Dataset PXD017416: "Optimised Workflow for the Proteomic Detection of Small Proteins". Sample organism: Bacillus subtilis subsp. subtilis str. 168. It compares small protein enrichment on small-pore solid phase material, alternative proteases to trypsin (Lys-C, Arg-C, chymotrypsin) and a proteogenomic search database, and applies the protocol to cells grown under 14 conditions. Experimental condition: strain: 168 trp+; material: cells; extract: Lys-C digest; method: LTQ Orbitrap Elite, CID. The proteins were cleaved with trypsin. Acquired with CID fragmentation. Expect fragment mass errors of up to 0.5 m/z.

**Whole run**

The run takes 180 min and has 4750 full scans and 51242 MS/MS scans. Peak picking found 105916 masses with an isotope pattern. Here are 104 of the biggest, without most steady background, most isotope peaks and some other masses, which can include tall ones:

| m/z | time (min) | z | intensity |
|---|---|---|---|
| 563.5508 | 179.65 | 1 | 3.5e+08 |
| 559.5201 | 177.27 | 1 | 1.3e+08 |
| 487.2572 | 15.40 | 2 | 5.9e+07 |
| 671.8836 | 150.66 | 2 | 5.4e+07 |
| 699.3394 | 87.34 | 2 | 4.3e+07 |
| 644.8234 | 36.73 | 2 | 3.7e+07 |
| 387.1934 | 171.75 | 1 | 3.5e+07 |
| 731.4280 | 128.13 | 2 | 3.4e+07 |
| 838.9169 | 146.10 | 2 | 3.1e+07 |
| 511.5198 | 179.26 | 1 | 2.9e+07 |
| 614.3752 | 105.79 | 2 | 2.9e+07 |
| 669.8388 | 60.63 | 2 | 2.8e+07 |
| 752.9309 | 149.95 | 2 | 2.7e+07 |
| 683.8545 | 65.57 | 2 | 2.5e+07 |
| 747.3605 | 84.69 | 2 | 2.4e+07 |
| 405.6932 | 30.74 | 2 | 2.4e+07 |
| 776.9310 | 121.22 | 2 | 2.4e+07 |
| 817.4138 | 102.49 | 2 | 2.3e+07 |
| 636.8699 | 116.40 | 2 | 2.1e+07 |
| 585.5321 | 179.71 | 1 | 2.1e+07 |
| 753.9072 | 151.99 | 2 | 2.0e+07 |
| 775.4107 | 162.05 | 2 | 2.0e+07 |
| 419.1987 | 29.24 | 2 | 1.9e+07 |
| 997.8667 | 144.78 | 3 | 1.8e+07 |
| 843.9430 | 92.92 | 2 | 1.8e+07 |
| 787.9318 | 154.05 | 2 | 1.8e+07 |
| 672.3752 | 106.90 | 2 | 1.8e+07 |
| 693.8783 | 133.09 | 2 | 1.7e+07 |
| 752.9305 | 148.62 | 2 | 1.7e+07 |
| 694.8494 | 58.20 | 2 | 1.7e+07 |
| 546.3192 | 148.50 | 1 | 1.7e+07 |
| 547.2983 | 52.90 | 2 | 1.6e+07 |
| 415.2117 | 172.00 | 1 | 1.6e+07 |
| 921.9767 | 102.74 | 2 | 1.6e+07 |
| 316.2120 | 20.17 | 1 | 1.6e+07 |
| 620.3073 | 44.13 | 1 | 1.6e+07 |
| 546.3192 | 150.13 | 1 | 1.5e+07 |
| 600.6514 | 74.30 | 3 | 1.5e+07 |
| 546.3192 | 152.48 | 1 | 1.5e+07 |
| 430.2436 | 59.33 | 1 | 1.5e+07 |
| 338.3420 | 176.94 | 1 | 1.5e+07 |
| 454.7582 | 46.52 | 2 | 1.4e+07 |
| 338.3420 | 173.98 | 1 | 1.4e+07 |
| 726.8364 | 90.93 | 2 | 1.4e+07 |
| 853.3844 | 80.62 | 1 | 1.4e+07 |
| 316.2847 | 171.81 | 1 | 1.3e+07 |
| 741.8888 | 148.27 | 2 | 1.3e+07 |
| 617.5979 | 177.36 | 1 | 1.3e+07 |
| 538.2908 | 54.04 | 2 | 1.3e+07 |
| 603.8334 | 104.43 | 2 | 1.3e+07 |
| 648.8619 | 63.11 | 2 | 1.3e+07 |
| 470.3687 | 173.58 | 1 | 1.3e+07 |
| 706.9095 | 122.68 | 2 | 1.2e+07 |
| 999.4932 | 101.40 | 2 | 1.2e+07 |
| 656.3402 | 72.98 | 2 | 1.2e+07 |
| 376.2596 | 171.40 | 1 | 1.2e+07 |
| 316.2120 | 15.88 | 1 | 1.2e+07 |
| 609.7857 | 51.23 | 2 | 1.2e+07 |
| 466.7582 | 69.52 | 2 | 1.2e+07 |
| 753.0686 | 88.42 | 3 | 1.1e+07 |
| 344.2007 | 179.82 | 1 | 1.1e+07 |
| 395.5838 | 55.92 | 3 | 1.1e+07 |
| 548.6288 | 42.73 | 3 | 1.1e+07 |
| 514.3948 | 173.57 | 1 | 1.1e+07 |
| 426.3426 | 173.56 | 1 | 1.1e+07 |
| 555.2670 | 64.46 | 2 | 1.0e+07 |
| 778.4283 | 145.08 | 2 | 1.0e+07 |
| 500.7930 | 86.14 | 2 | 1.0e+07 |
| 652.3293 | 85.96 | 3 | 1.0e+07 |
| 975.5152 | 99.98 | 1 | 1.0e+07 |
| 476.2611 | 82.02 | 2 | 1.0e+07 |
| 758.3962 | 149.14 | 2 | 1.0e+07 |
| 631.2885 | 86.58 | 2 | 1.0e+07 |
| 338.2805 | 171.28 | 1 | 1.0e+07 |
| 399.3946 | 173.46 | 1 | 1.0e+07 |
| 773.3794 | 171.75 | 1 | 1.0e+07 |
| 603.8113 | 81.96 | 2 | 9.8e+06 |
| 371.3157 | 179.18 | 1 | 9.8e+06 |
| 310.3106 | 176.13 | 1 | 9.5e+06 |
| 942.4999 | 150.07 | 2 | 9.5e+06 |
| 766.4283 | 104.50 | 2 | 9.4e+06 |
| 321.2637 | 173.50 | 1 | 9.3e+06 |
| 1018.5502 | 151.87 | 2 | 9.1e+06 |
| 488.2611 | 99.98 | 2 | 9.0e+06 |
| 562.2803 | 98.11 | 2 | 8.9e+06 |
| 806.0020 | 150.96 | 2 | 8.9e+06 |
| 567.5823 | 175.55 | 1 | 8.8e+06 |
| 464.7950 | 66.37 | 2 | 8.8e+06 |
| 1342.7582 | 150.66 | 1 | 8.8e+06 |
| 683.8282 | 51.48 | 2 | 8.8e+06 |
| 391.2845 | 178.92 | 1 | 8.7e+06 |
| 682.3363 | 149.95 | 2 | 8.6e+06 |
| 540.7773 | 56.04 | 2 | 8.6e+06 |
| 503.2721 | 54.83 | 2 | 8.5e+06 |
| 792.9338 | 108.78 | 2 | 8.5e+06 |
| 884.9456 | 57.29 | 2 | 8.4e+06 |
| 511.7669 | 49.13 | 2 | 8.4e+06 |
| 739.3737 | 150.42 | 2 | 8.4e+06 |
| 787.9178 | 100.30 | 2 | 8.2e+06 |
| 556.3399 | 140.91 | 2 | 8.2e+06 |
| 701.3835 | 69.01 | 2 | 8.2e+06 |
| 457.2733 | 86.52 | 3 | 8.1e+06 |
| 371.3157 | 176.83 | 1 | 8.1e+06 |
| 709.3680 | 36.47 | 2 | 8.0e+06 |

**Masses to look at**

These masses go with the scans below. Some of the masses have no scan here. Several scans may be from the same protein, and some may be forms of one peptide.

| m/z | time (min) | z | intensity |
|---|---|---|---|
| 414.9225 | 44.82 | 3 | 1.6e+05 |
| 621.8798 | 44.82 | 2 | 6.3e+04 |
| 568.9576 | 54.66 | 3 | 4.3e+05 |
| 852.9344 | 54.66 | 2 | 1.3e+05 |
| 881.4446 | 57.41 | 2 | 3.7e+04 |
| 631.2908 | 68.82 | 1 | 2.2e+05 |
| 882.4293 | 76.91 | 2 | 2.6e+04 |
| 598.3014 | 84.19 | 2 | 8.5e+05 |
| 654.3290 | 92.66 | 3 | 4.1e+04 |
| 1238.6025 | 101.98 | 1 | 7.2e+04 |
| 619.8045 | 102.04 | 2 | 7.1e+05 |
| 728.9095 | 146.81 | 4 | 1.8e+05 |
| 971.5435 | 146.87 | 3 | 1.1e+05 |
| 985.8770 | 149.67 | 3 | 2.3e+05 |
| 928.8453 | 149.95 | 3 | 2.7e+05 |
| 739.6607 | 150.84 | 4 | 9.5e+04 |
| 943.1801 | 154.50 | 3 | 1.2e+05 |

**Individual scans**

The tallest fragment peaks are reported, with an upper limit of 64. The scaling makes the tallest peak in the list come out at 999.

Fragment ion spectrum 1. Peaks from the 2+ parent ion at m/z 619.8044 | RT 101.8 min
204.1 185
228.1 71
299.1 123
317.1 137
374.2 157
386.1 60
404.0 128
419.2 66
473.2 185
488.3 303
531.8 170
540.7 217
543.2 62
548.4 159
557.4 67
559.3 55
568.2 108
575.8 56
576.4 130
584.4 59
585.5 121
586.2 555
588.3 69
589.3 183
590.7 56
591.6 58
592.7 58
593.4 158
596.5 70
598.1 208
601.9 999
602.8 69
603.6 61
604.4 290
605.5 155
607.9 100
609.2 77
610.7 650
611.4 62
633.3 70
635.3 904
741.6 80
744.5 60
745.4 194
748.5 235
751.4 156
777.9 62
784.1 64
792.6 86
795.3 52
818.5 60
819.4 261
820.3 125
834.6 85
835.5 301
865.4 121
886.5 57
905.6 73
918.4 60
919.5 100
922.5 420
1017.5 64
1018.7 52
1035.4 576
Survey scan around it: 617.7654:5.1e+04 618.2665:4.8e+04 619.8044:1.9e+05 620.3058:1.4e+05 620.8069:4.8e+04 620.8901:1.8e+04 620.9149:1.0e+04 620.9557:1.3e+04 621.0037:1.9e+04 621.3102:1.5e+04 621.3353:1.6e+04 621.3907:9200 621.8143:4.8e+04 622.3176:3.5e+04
Peak assignments: [(204.1, "y2"), (374.2, "y4"), (488.3, "y5"), (635.3, "y6"), (748.5, "y7"), (835.5, "y8"), (922.5, "y9"), (540.7, "y11++"), (404.0, "b4"), (604.4, "b6"), (751.4, "b7"), (865.4, "b8"), (1035.4, "b10"), (818.5, "y8-NH3"), (228.1, "b2-H2O"), (299.1, "b3-H2O"), (386.1, "b4-H2O"), (473.2, "b5-H2O"), (586.2, "b6-H2O"), (1017.5, "b10-H2O"), (317.1, "b3 or y3"), (610.7, "precursor-H2O++"), (1018.7, "b10-H2O M+1")]
Putative peptide: [+43.0058]-DSASSIFNGIGK (fairly confident)
From: Iron-sulfur cluster assembly protein SufD (sufD, O32165)

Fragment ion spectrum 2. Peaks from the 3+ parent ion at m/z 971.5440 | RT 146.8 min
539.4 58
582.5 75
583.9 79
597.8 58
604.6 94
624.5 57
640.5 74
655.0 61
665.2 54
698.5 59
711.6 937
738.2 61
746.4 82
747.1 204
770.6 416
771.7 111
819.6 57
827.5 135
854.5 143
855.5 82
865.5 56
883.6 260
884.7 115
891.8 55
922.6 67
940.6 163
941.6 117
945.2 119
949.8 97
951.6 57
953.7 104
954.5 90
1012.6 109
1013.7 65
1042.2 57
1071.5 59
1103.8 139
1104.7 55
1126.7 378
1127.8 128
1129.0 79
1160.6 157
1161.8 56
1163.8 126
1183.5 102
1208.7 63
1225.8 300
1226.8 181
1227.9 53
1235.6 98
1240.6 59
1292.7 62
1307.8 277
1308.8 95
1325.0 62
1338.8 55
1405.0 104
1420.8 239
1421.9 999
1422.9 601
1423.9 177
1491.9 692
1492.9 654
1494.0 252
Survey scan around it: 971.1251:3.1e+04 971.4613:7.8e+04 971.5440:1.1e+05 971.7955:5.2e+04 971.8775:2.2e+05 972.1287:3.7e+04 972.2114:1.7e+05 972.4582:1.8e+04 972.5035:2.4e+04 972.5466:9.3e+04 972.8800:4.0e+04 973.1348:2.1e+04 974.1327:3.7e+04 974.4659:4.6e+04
Peak assignments: [(770.6, "y7"), (883.6, "y8"), (1012.6, "y9"), (1126.7, "y10"), (1225.8, "y11"), (1325.0, "y12"), (1421.9, "y13"), (711.6, "y13++"), (747.1, "y14++"), (827.5, "b7"), (940.6, "b8"), (1103.8, "b9"), (1160.6, "b10"), (1307.8, "b11"), (1420.8, "b12"), (1491.9, "b13"), (746.4, "b13++"), (865.5, "y8-H2O"), (922.6, "b8-H2O"), (771.7, "y7 M+1"), (884.7, "y8 M+1"), (941.6, "b8 M+1"), (1013.7, "y9 M+1"), (1104.7, "b9 M+1"), (1127.8, "y10 M+1"), (1161.8, "b10 M+1"), (1226.8, "y11 M+1"), (1308.8, "b11 M+1"), (1422.9, "y13 M+1")]
Putative peptide: EEAERLVIYGFLAPVVNELPIEGVKK (confident)
From: Iron-sulfur cluster assembly protein SufD (sufD, O32165)

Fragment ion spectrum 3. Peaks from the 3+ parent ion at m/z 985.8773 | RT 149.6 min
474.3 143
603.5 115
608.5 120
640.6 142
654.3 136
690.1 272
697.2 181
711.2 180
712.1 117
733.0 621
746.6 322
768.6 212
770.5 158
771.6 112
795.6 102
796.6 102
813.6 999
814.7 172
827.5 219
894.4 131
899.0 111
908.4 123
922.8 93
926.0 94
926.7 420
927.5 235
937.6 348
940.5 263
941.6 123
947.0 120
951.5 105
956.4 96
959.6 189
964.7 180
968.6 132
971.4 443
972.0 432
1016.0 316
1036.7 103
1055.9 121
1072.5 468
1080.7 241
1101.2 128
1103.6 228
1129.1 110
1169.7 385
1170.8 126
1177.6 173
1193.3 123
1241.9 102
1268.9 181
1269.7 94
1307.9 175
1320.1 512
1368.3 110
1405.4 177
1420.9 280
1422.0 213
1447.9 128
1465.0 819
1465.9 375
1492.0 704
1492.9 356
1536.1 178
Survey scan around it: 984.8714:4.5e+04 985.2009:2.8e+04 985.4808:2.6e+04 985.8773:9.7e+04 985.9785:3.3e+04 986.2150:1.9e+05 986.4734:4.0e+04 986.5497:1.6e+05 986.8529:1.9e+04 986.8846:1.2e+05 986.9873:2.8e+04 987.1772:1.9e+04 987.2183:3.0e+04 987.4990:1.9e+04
Compared with scan 2, the neutral mass is about 43.00 Da heavier. Recurring here: scan 2's b7, b8, b9, b11, b12, b13 and b13++. Moved by the same mass: scan 2's y7 to 813.6, y8 to 926.7, y10 to 1169.7, y11 to 1268.9, y13 to 1465.0.
Peak assignments: [(474.3, "y4"), (603.5, "y5"), (813.6, "y7"), (926.7, "y8"), (1169.7, "y10"), (1268.9, "y11"), (1465.0, "y13"), (733.0, "y13++"), (1536.1, "y14"), (768.6, "y14++"), (827.5, "b7"), (940.5, "b8"), (1103.6, "b9"), (1307.9, "b11"), (654.3, "b11++"), (1420.9, "b12"), (1492.0, "b13"), (746.6, "b13++"), (1016.0, "b18++"), (1072.5, "b19++"), (1241.9, "b22++"), (1320.1, "b24++"), (1447.9, "y13-NH3"), (814.7, "y7 M+1"), (927.5, "y8 M+1"), (941.6, "b8 M+1"), (1170.8, "y10 M+1"), (1269.7, "y11 M+1"), (1422.0, "b12 M+1"), (1465.9, "y13 M+1"), (1492.9, "b13 M+1")]
Putative peptide: EEAERLVIYGFLAPVVNELPIEGVK[+43.0058]K (fairly confident)
From: Iron-sulfur cluster assembly protein SufD (sufD, O32165)

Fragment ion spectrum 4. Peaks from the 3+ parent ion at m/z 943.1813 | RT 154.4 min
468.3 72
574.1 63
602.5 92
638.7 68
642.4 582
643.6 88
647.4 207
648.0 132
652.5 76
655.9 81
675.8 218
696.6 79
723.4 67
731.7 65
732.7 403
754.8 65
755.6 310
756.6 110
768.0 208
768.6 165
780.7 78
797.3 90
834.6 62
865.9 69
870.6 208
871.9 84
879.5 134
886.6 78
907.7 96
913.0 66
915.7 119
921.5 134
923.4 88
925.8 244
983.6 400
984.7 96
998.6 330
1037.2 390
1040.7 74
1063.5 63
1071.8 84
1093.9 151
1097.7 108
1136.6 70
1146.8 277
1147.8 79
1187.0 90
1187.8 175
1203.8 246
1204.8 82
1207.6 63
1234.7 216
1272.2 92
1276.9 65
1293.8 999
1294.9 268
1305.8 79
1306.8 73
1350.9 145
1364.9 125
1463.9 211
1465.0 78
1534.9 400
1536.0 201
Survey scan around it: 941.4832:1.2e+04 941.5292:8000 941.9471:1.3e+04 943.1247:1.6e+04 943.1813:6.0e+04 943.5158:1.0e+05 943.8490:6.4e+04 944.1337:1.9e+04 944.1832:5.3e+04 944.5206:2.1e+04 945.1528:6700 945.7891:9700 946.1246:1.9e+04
Peak assignments: [(642.4, "y6"), (755.6, "y7"), (998.6, "y9"), (1097.7, "y10"), (1293.8, "y12"), (647.4, "y12++"), (1364.9, "y13"), (923.4, "y17++"), (870.6, "b7"), (983.6, "b8"), (1146.8, "b9"), (574.1, "b9++"), (1203.8, "b10"), (602.5, "b10++"), (1350.9, "b11"), (675.8, "b11++"), (1463.9, "b12"), (732.7, "b12++"), (1534.9, "b13"), (768.0, "b13++"), (915.7, "b16++"), (1037.2, "b18++"), (1093.9, "b19++"), (1276.9, "y12-NH3"), (638.7, "y12-H2O++"), (643.6, "y6 M+1"), (756.6, "y7 M+1"), (984.7, "b8 M+1"), (1147.8, "b9 M+1"), (1204.8, "b10 M+1"), (1294.9, "y12 M+1"), (1465.0, "b12 M+1"), (1536.0, "b13 M+1")]
Putative peptide: [+43.0058]-EEAERLVIYGFLAPVVNELPIEGVK (doubtful)
From: Iron-sulfur cluster assembly protein SufD (sufD, O32165), if the peptide is right

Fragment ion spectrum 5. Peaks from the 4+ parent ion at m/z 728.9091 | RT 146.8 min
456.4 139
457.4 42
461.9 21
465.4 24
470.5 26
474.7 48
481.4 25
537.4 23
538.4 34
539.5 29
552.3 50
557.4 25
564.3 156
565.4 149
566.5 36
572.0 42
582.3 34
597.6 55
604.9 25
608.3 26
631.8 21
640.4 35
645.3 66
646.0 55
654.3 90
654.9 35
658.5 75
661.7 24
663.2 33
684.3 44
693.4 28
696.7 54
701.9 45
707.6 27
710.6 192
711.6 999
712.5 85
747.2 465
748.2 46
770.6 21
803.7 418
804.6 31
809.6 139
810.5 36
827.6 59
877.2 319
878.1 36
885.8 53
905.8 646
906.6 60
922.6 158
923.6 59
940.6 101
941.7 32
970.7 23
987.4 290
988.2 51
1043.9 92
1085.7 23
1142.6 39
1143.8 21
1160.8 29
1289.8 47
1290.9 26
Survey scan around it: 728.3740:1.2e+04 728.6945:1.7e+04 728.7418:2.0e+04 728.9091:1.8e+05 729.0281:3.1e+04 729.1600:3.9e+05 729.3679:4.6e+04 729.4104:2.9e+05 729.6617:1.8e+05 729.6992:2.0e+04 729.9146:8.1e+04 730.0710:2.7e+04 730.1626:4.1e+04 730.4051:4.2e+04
Same neutral mass as scan 2, at another charge and at about the same time. The peaks in common include that scan's b8, y7, y13++ and y14++.
Peak assignments: [(770.6, "y7"), (564.3, "y10++"), (711.6, "y13++"), (747.2, "y14++"), (803.7, "y15++"), (877.2, "y16++"), (905.8, "y17++"), (987.4, "y18++"), (1043.9, "y19++"), (940.6, "b8"), (654.3, "b11++"), (809.6, "b7-H2O"), (922.6, "b8-H2O"), (1142.6, "b10-H2O"), (810.5, "b7-H2O M+1"), (923.6, "b8-H2O M+1"), (941.7, "b8 M+1"), (1143.8, "b10-H2O M+1")]
Putative peptide: EEAERLVIYGFLAPVVNELPIEGVKK (fairly confident)
From: Iron-sulfur cluster assembly protein SufD (sufD, O32165)

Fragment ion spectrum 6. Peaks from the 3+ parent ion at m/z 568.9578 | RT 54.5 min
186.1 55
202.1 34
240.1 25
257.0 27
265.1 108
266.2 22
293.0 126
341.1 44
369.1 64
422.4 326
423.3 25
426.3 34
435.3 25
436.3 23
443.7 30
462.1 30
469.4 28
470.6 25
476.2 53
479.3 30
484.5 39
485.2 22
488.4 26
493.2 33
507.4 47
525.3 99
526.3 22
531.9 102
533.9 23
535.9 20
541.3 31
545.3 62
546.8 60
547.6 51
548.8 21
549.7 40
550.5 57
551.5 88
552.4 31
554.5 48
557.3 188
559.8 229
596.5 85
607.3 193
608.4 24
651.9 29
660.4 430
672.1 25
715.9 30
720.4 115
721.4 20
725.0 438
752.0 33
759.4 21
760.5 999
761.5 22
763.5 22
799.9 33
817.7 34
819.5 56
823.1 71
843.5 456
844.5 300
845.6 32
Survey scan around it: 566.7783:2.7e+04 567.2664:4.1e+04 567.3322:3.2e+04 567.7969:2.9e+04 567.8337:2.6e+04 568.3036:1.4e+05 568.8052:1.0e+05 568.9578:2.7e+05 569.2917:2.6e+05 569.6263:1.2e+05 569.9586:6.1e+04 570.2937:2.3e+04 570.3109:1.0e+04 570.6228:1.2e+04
Peak assignments: [(476.2, "y4"), (607.3, "y5"), (720.4, "y6"), (819.5, "y7"), (488.4, "y8++"), (531.9, "y9++"), (596.5, "y10++"), (660.4, "y11++"), (725.0, "y12++"), (760.5, "y13++"), (186.1, "b2"), (257.0, "b3"), (443.7, "b8++"), (493.2, "b9++"), (240.1, "b3-NH3"), (369.1, "b4-NH3"), (608.4, "y5 M+1"), (721.4, "y6 M+1")]
Putative peptide: ANAEQESRVLMLSEK (confident)
From: Iron-sulfur cluster assembly protein SufD (sufD, O32165)

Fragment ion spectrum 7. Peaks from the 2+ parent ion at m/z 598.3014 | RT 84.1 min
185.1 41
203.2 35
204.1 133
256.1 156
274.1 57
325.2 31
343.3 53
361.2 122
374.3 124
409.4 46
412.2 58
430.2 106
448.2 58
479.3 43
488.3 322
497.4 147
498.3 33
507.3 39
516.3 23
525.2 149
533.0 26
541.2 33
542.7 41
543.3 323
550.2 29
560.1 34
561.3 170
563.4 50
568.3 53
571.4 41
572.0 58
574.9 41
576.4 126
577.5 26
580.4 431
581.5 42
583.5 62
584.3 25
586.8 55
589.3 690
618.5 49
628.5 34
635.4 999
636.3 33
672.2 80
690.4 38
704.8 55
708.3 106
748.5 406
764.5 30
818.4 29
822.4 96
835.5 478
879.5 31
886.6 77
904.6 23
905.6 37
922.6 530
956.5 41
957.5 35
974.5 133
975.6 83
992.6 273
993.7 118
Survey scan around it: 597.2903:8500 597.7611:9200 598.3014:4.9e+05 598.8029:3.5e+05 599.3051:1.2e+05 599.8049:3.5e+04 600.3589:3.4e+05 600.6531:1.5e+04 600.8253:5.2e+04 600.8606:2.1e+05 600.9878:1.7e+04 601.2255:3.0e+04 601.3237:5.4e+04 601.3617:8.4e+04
Compared with scan 1, the neutral mass is about 43.01 Da lighter. The peaks in common include scan 1's y2, y4, y5, y6, y7, y8 and y9. Shifted by that mass: scan 1's b4 to 361.2, b6 to 561.3, b7 to 708.3, b8 to 822.4, b10 to 992.6.
Peak assignments: [(204.1, "y2"), (374.3, "y4"), (488.3, "y5"), (635.4, "y6"), (748.5, "y7"), (835.5, "y8"), (922.6, "y9"), (497.4, "y10++"), (203.2, "b2"), (274.1, "b3"), (361.2, "b4"), (448.2, "b5"), (561.3, "b6"), (708.3, "b7"), (822.4, "b8"), (879.5, "b9"), (992.6, "b10"), (618.5, "y6-NH3"), (818.4, "y8-NH3"), (904.6, "y9-H2O"), (905.6, "y9-NH3"), (185.1, "b2-H2O"), (256.1, "b3-H2O"), (343.3, "b4-H2O"), (430.2, "b5-H2O"), (543.3, "b6-H2O"), (690.4, "b7-H2O"), (974.5, "b10-H2O"), (589.3, "precursor-H2O++"), (636.3, "y6 M+1")]
Putative peptide: DSASSIFNGIGK (confident)
From: Iron-sulfur cluster assembly protein SufD (sufD, O32165)

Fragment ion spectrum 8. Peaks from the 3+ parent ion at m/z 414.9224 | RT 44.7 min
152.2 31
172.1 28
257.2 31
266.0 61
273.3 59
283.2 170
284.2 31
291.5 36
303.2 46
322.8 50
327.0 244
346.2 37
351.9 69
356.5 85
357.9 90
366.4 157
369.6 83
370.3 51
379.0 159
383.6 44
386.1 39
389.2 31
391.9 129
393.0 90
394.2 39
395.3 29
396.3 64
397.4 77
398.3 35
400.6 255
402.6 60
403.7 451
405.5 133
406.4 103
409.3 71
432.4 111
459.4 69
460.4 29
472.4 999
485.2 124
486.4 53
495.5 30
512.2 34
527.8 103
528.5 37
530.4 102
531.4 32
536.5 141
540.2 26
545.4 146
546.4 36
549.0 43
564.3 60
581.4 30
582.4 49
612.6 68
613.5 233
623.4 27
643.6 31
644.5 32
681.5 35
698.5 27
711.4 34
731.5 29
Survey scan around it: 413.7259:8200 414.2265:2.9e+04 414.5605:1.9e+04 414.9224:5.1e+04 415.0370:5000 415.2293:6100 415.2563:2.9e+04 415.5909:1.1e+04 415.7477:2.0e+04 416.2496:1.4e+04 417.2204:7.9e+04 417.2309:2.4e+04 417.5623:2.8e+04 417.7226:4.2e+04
Peak assignments: [(303.2, "y2"), (432.4, "y3"), (545.4, "y4"), (644.5, "y5"), (731.5, "y6"), (472.4, "y8++"), (536.5, "y9++"), (172.1, "b1"), (512.2, "b4"), (698.5, "b6"), (283.2, "b2-NH3"), (366.4, "y6++ or b9+++"), (546.4, "y4 M+1")]
Putative peptide: [+43.0058]-KQLVSVIERK (fairly confident)
From: Iron-sulfur cluster assembly protein SufD (sufD, O32165)

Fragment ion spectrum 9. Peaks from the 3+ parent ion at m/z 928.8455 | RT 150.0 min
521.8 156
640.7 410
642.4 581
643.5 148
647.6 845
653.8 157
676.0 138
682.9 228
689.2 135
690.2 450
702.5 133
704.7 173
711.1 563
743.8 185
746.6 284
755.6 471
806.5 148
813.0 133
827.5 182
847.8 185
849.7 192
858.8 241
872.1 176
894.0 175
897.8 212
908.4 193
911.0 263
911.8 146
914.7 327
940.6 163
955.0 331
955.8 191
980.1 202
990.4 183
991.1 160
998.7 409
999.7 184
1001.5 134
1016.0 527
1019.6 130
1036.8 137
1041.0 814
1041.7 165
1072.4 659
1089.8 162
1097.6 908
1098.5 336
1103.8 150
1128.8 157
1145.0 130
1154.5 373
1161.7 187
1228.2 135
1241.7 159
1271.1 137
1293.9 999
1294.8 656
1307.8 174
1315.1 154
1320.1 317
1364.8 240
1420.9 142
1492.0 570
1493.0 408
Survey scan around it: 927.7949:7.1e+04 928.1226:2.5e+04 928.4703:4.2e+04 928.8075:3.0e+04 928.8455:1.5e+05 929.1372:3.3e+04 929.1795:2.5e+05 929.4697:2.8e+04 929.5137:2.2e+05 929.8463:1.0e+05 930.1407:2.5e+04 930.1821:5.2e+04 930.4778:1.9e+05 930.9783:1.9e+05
Relative to scan 5, this peptide measures about 128.09 Da lighter. Shared peaks include that scan's b8. Shifted by that mass, divided by the ion's charge: scan 5's y7 to 642.4 (y6 here), y13++ to 647.6 (y12++ here), y14++ to 682.9 (y13++ here), y16++ to 813.0 (y15++ here).
Peak assignments: [(642.4, "y6"), (755.6, "y7"), (998.7, "y9"), (1097.6, "y10"), (1293.9, "y12"), (647.6, "y12++"), (1364.8, "y13"), (682.9, "y13++"), (813.0, "y15++"), (1228.2, "y22++"), (827.5, "b7"), (940.6, "b8"), (1103.8, "b9"), (1307.8, "b11"), (1420.9, "b12"), (711.1, "b12++"), (1492.0, "b13"), (746.6, "b13++"), (894.0, "b16++"), (1016.0, "b18++"), (1072.4, "b19++"), (1241.7, "b22++"), (1320.1, "b24++"), (643.5, "y6 M+1"), (999.7, "y9 M+1"), (1098.5, "y10 M+1"), (1294.8, "y12 M+1"), (1493.0, "b13 M+1")]
Putative peptide: EEAERLVIYGFLAPVVNELPIEGVK (confident)
From: Iron-sulfur cluster assembly protein SufD (sufD, O32165)

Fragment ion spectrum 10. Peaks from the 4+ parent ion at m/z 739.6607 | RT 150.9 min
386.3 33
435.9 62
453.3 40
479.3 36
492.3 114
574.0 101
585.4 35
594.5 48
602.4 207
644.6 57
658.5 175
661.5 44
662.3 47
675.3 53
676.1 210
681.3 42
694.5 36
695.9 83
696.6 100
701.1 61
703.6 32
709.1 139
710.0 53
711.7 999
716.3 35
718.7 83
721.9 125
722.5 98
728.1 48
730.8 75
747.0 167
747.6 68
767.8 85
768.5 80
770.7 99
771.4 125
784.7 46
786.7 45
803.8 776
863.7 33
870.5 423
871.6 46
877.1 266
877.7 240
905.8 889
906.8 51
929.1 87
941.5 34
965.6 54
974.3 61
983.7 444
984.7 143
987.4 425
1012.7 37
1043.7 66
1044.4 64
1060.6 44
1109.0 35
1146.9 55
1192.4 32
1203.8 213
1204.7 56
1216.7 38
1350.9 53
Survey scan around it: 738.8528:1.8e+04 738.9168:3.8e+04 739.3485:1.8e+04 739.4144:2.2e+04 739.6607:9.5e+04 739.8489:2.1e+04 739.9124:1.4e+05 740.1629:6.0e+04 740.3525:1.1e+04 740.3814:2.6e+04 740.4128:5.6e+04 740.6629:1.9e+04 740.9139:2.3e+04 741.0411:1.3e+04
Peak assignments: [(770.7, "y7"), (1012.7, "y9"), (711.7, "y13++"), (747.0, "y14++"), (803.8, "y15++"), (877.1, "y16++"), (905.8, "y17++"), (987.4, "y18++"), (1043.7, "y19++"), (658.5, "b5"), (771.4, "b6"), (870.5, "b7"), (435.9, "b7++"), (983.7, "b8"), (492.3, "b8++"), (1146.9, "b9"), (574.0, "b9++"), (1203.8, "b10"), (602.4, "b10++"), (1350.9, "b11"), (676.1, "b11++"), (767.8, "b13++"), (965.6, "b8-H2O"), (871.6, "b7 M+1"), (984.7, "b8 M+1"), (1204.7, "b10 M+1")]
Putative peptide: [+43.0058]-EEAERLVIYGFLAPVVNELPIEGVKK (doubtful)
From: Iron-sulfur cluster assembly protein SufD (sufD, O32165), if the peptide is right

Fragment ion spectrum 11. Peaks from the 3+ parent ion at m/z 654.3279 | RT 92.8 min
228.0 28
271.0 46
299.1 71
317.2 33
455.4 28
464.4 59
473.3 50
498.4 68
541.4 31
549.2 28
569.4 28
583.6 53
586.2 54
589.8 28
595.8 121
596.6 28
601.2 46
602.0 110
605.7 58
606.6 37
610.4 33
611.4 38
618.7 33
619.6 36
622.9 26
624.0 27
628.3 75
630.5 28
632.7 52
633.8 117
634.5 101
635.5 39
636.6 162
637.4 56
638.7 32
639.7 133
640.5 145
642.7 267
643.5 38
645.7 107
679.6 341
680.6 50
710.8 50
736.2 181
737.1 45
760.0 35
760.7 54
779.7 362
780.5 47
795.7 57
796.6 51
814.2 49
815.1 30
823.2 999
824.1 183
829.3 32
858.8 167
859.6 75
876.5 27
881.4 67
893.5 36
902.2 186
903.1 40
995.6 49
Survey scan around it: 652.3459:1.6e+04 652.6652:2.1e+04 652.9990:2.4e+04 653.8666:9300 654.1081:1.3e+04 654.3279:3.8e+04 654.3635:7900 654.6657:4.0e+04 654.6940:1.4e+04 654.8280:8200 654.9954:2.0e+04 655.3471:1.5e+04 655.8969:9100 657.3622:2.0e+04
Peak assignments: [(628.3, "y6"), (679.6, "y13++"), (736.2, "y14++"), (779.7, "y15++"), (823.2, "y16++"), (858.8, "y17++"), (902.2, "y18++"), (317.2, "b3"), (595.8, "y18-H2O+++"), (299.1, "b3-H2O"), (602.0, "b12-H2O++ or y18+++")]
Putative peptide: [+43.0058]-DSASSIFNGIGKIEHGASK (fairly confident)
From: Iron-sulfur cluster assembly protein SufD (sufD, O32165)

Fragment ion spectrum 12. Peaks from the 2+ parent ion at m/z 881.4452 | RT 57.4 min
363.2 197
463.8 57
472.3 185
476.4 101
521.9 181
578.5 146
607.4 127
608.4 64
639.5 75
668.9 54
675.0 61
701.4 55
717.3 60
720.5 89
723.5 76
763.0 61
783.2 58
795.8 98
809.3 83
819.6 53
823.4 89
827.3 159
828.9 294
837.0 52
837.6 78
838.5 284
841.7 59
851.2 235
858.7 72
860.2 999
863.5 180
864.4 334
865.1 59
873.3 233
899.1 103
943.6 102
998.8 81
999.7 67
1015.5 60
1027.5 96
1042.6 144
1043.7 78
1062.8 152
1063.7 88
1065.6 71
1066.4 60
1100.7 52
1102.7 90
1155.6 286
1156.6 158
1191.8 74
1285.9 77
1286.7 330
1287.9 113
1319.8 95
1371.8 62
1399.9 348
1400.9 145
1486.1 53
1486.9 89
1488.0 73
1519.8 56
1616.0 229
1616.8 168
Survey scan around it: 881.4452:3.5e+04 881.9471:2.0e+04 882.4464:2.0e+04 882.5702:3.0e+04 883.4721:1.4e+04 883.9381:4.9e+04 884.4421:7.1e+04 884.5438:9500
Against scan 6, this peptide measures about 57.02 Da heavier. Recurring here: scan 6's y4, y5, y6 and y7. Shifted by that mass, divided by the ion's charge: that scan's b9++ to 521.9.
Peak assignments: [(363.2, "y3"), (476.4, "y4"), (607.4, "y5"), (720.5, "y6"), (819.6, "y7"), (1062.8, "y9"), (1191.8, "y10"), (1319.8, "y11"), (1519.8, "y13"), (943.6, "b8"), (1042.6, "b9"), (521.9, "b9++"), (1155.6, "b10"), (578.5, "b10++"), (1286.7, "b11"), (1399.9, "b12"), (1486.9, "b13"), (1616.0, "b14"), (1371.8, "a12"), (608.4, "y5 M+1"), (1043.7, "b9 M+1"), (1063.7, "y9 M+1"), (1156.6, "b10 M+1"), (1400.9, "b12 M+1"), (1488.0, "b13 M+1"), (1616.8, "b14 M+1")]
Putative peptide: [+57.0215]-ANAEQESRVLMLSEK (leaning)
From: Iron-sulfur cluster assembly protein SufD (sufD, O32165), if the peptide is right

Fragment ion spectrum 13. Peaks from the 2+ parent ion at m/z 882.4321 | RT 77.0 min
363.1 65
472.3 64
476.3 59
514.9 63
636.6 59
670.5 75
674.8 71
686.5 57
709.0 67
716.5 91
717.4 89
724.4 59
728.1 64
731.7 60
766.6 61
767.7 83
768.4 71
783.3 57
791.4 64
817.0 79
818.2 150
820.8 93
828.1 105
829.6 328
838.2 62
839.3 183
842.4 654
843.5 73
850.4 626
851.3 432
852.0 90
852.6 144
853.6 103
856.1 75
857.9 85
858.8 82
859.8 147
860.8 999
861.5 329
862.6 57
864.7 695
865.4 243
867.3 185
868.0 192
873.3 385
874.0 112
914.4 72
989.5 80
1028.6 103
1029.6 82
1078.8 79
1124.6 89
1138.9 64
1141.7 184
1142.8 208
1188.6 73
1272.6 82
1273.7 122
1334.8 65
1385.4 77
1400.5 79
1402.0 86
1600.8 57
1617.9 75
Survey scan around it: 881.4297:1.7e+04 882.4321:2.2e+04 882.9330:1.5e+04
Peak assignments: [(363.1, "y3"), (476.3, "y4"), (1078.8, "y9"), (686.5, "b6"), (1028.6, "b9"), (1141.7, "b10"), (1617.9, "b14"), (1124.6, "b10-NH3"), (1600.8, "b14-NH3"), (873.3, "precursor-H2O++"), (1029.6, "b9 M+1")]
Putative peptide: [+43.0058]-ANAEQESRVLM[+15.9949]LSEK (doubtful)
From: Iron-sulfur cluster assembly protein SufD (sufD, O32165), if the peptide is right

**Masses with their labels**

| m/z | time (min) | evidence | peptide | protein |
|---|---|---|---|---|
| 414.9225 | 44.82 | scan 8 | [+43.0058]-KQLVSVIERK | sufD |
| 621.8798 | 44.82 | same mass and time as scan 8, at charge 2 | [+43.0058]-KQLVSVIERK | sufD |
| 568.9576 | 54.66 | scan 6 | ANAEQESRVLMLSEK | sufD |
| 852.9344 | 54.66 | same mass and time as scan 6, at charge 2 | ANAEQESRVLMLSEK | sufD |
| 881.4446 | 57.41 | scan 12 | [+57.0215]-ANAEQESRVLMLSEK (uncertain) | sufD, if the peptide is right |
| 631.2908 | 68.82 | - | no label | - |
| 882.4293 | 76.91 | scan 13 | [+43.0058]-ANAEQESRVLM[+15.9949]LSEK (only a guess) | sufD, if the peptide is right |
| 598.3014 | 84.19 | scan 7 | DSASSIFNGIGK | sufD |
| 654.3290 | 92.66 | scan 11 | [+43.0058]-DSASSIFNGIGKIEHGASK | sufD |
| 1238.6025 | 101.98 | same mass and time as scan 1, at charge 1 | [+43.0058]-DSASSIFNGIGK | sufD |
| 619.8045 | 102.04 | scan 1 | [+43.0058]-DSASSIFNGIGK | sufD |
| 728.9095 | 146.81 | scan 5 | EEAERLVIYGFLAPVVNELPIEGVKK | sufD |
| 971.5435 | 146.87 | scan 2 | EEAERLVIYGFLAPVVNELPIEGVKK | sufD |
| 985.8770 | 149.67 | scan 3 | EEAERLVIYGFLAPVVNELPIEGVK[+43.0058]K | sufD |
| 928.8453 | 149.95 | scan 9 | EEAERLVIYGFLAPVVNELPIEGVK | sufD |
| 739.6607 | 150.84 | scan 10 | [+43.0058]-EEAERLVIYGFLAPVVNELPIEGVKK (only a guess) | sufD, if the peptide is right |
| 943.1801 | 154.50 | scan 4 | [+43.0058]-EEAERLVIYGFLAPVVNELPIEGVK (only a guess) | sufD, if the peptide is right |

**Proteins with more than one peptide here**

- Scans 1, 2, 3, 5, 6, 7, 8, 9 and 11: 6 peptides of Iron-sulfur cluster assembly protein SufD (sufD, O32165). These scans cover residues 325-358 and 401-435 of its 437 residues. Scans 4, 10, 12 and 13 may belong here too.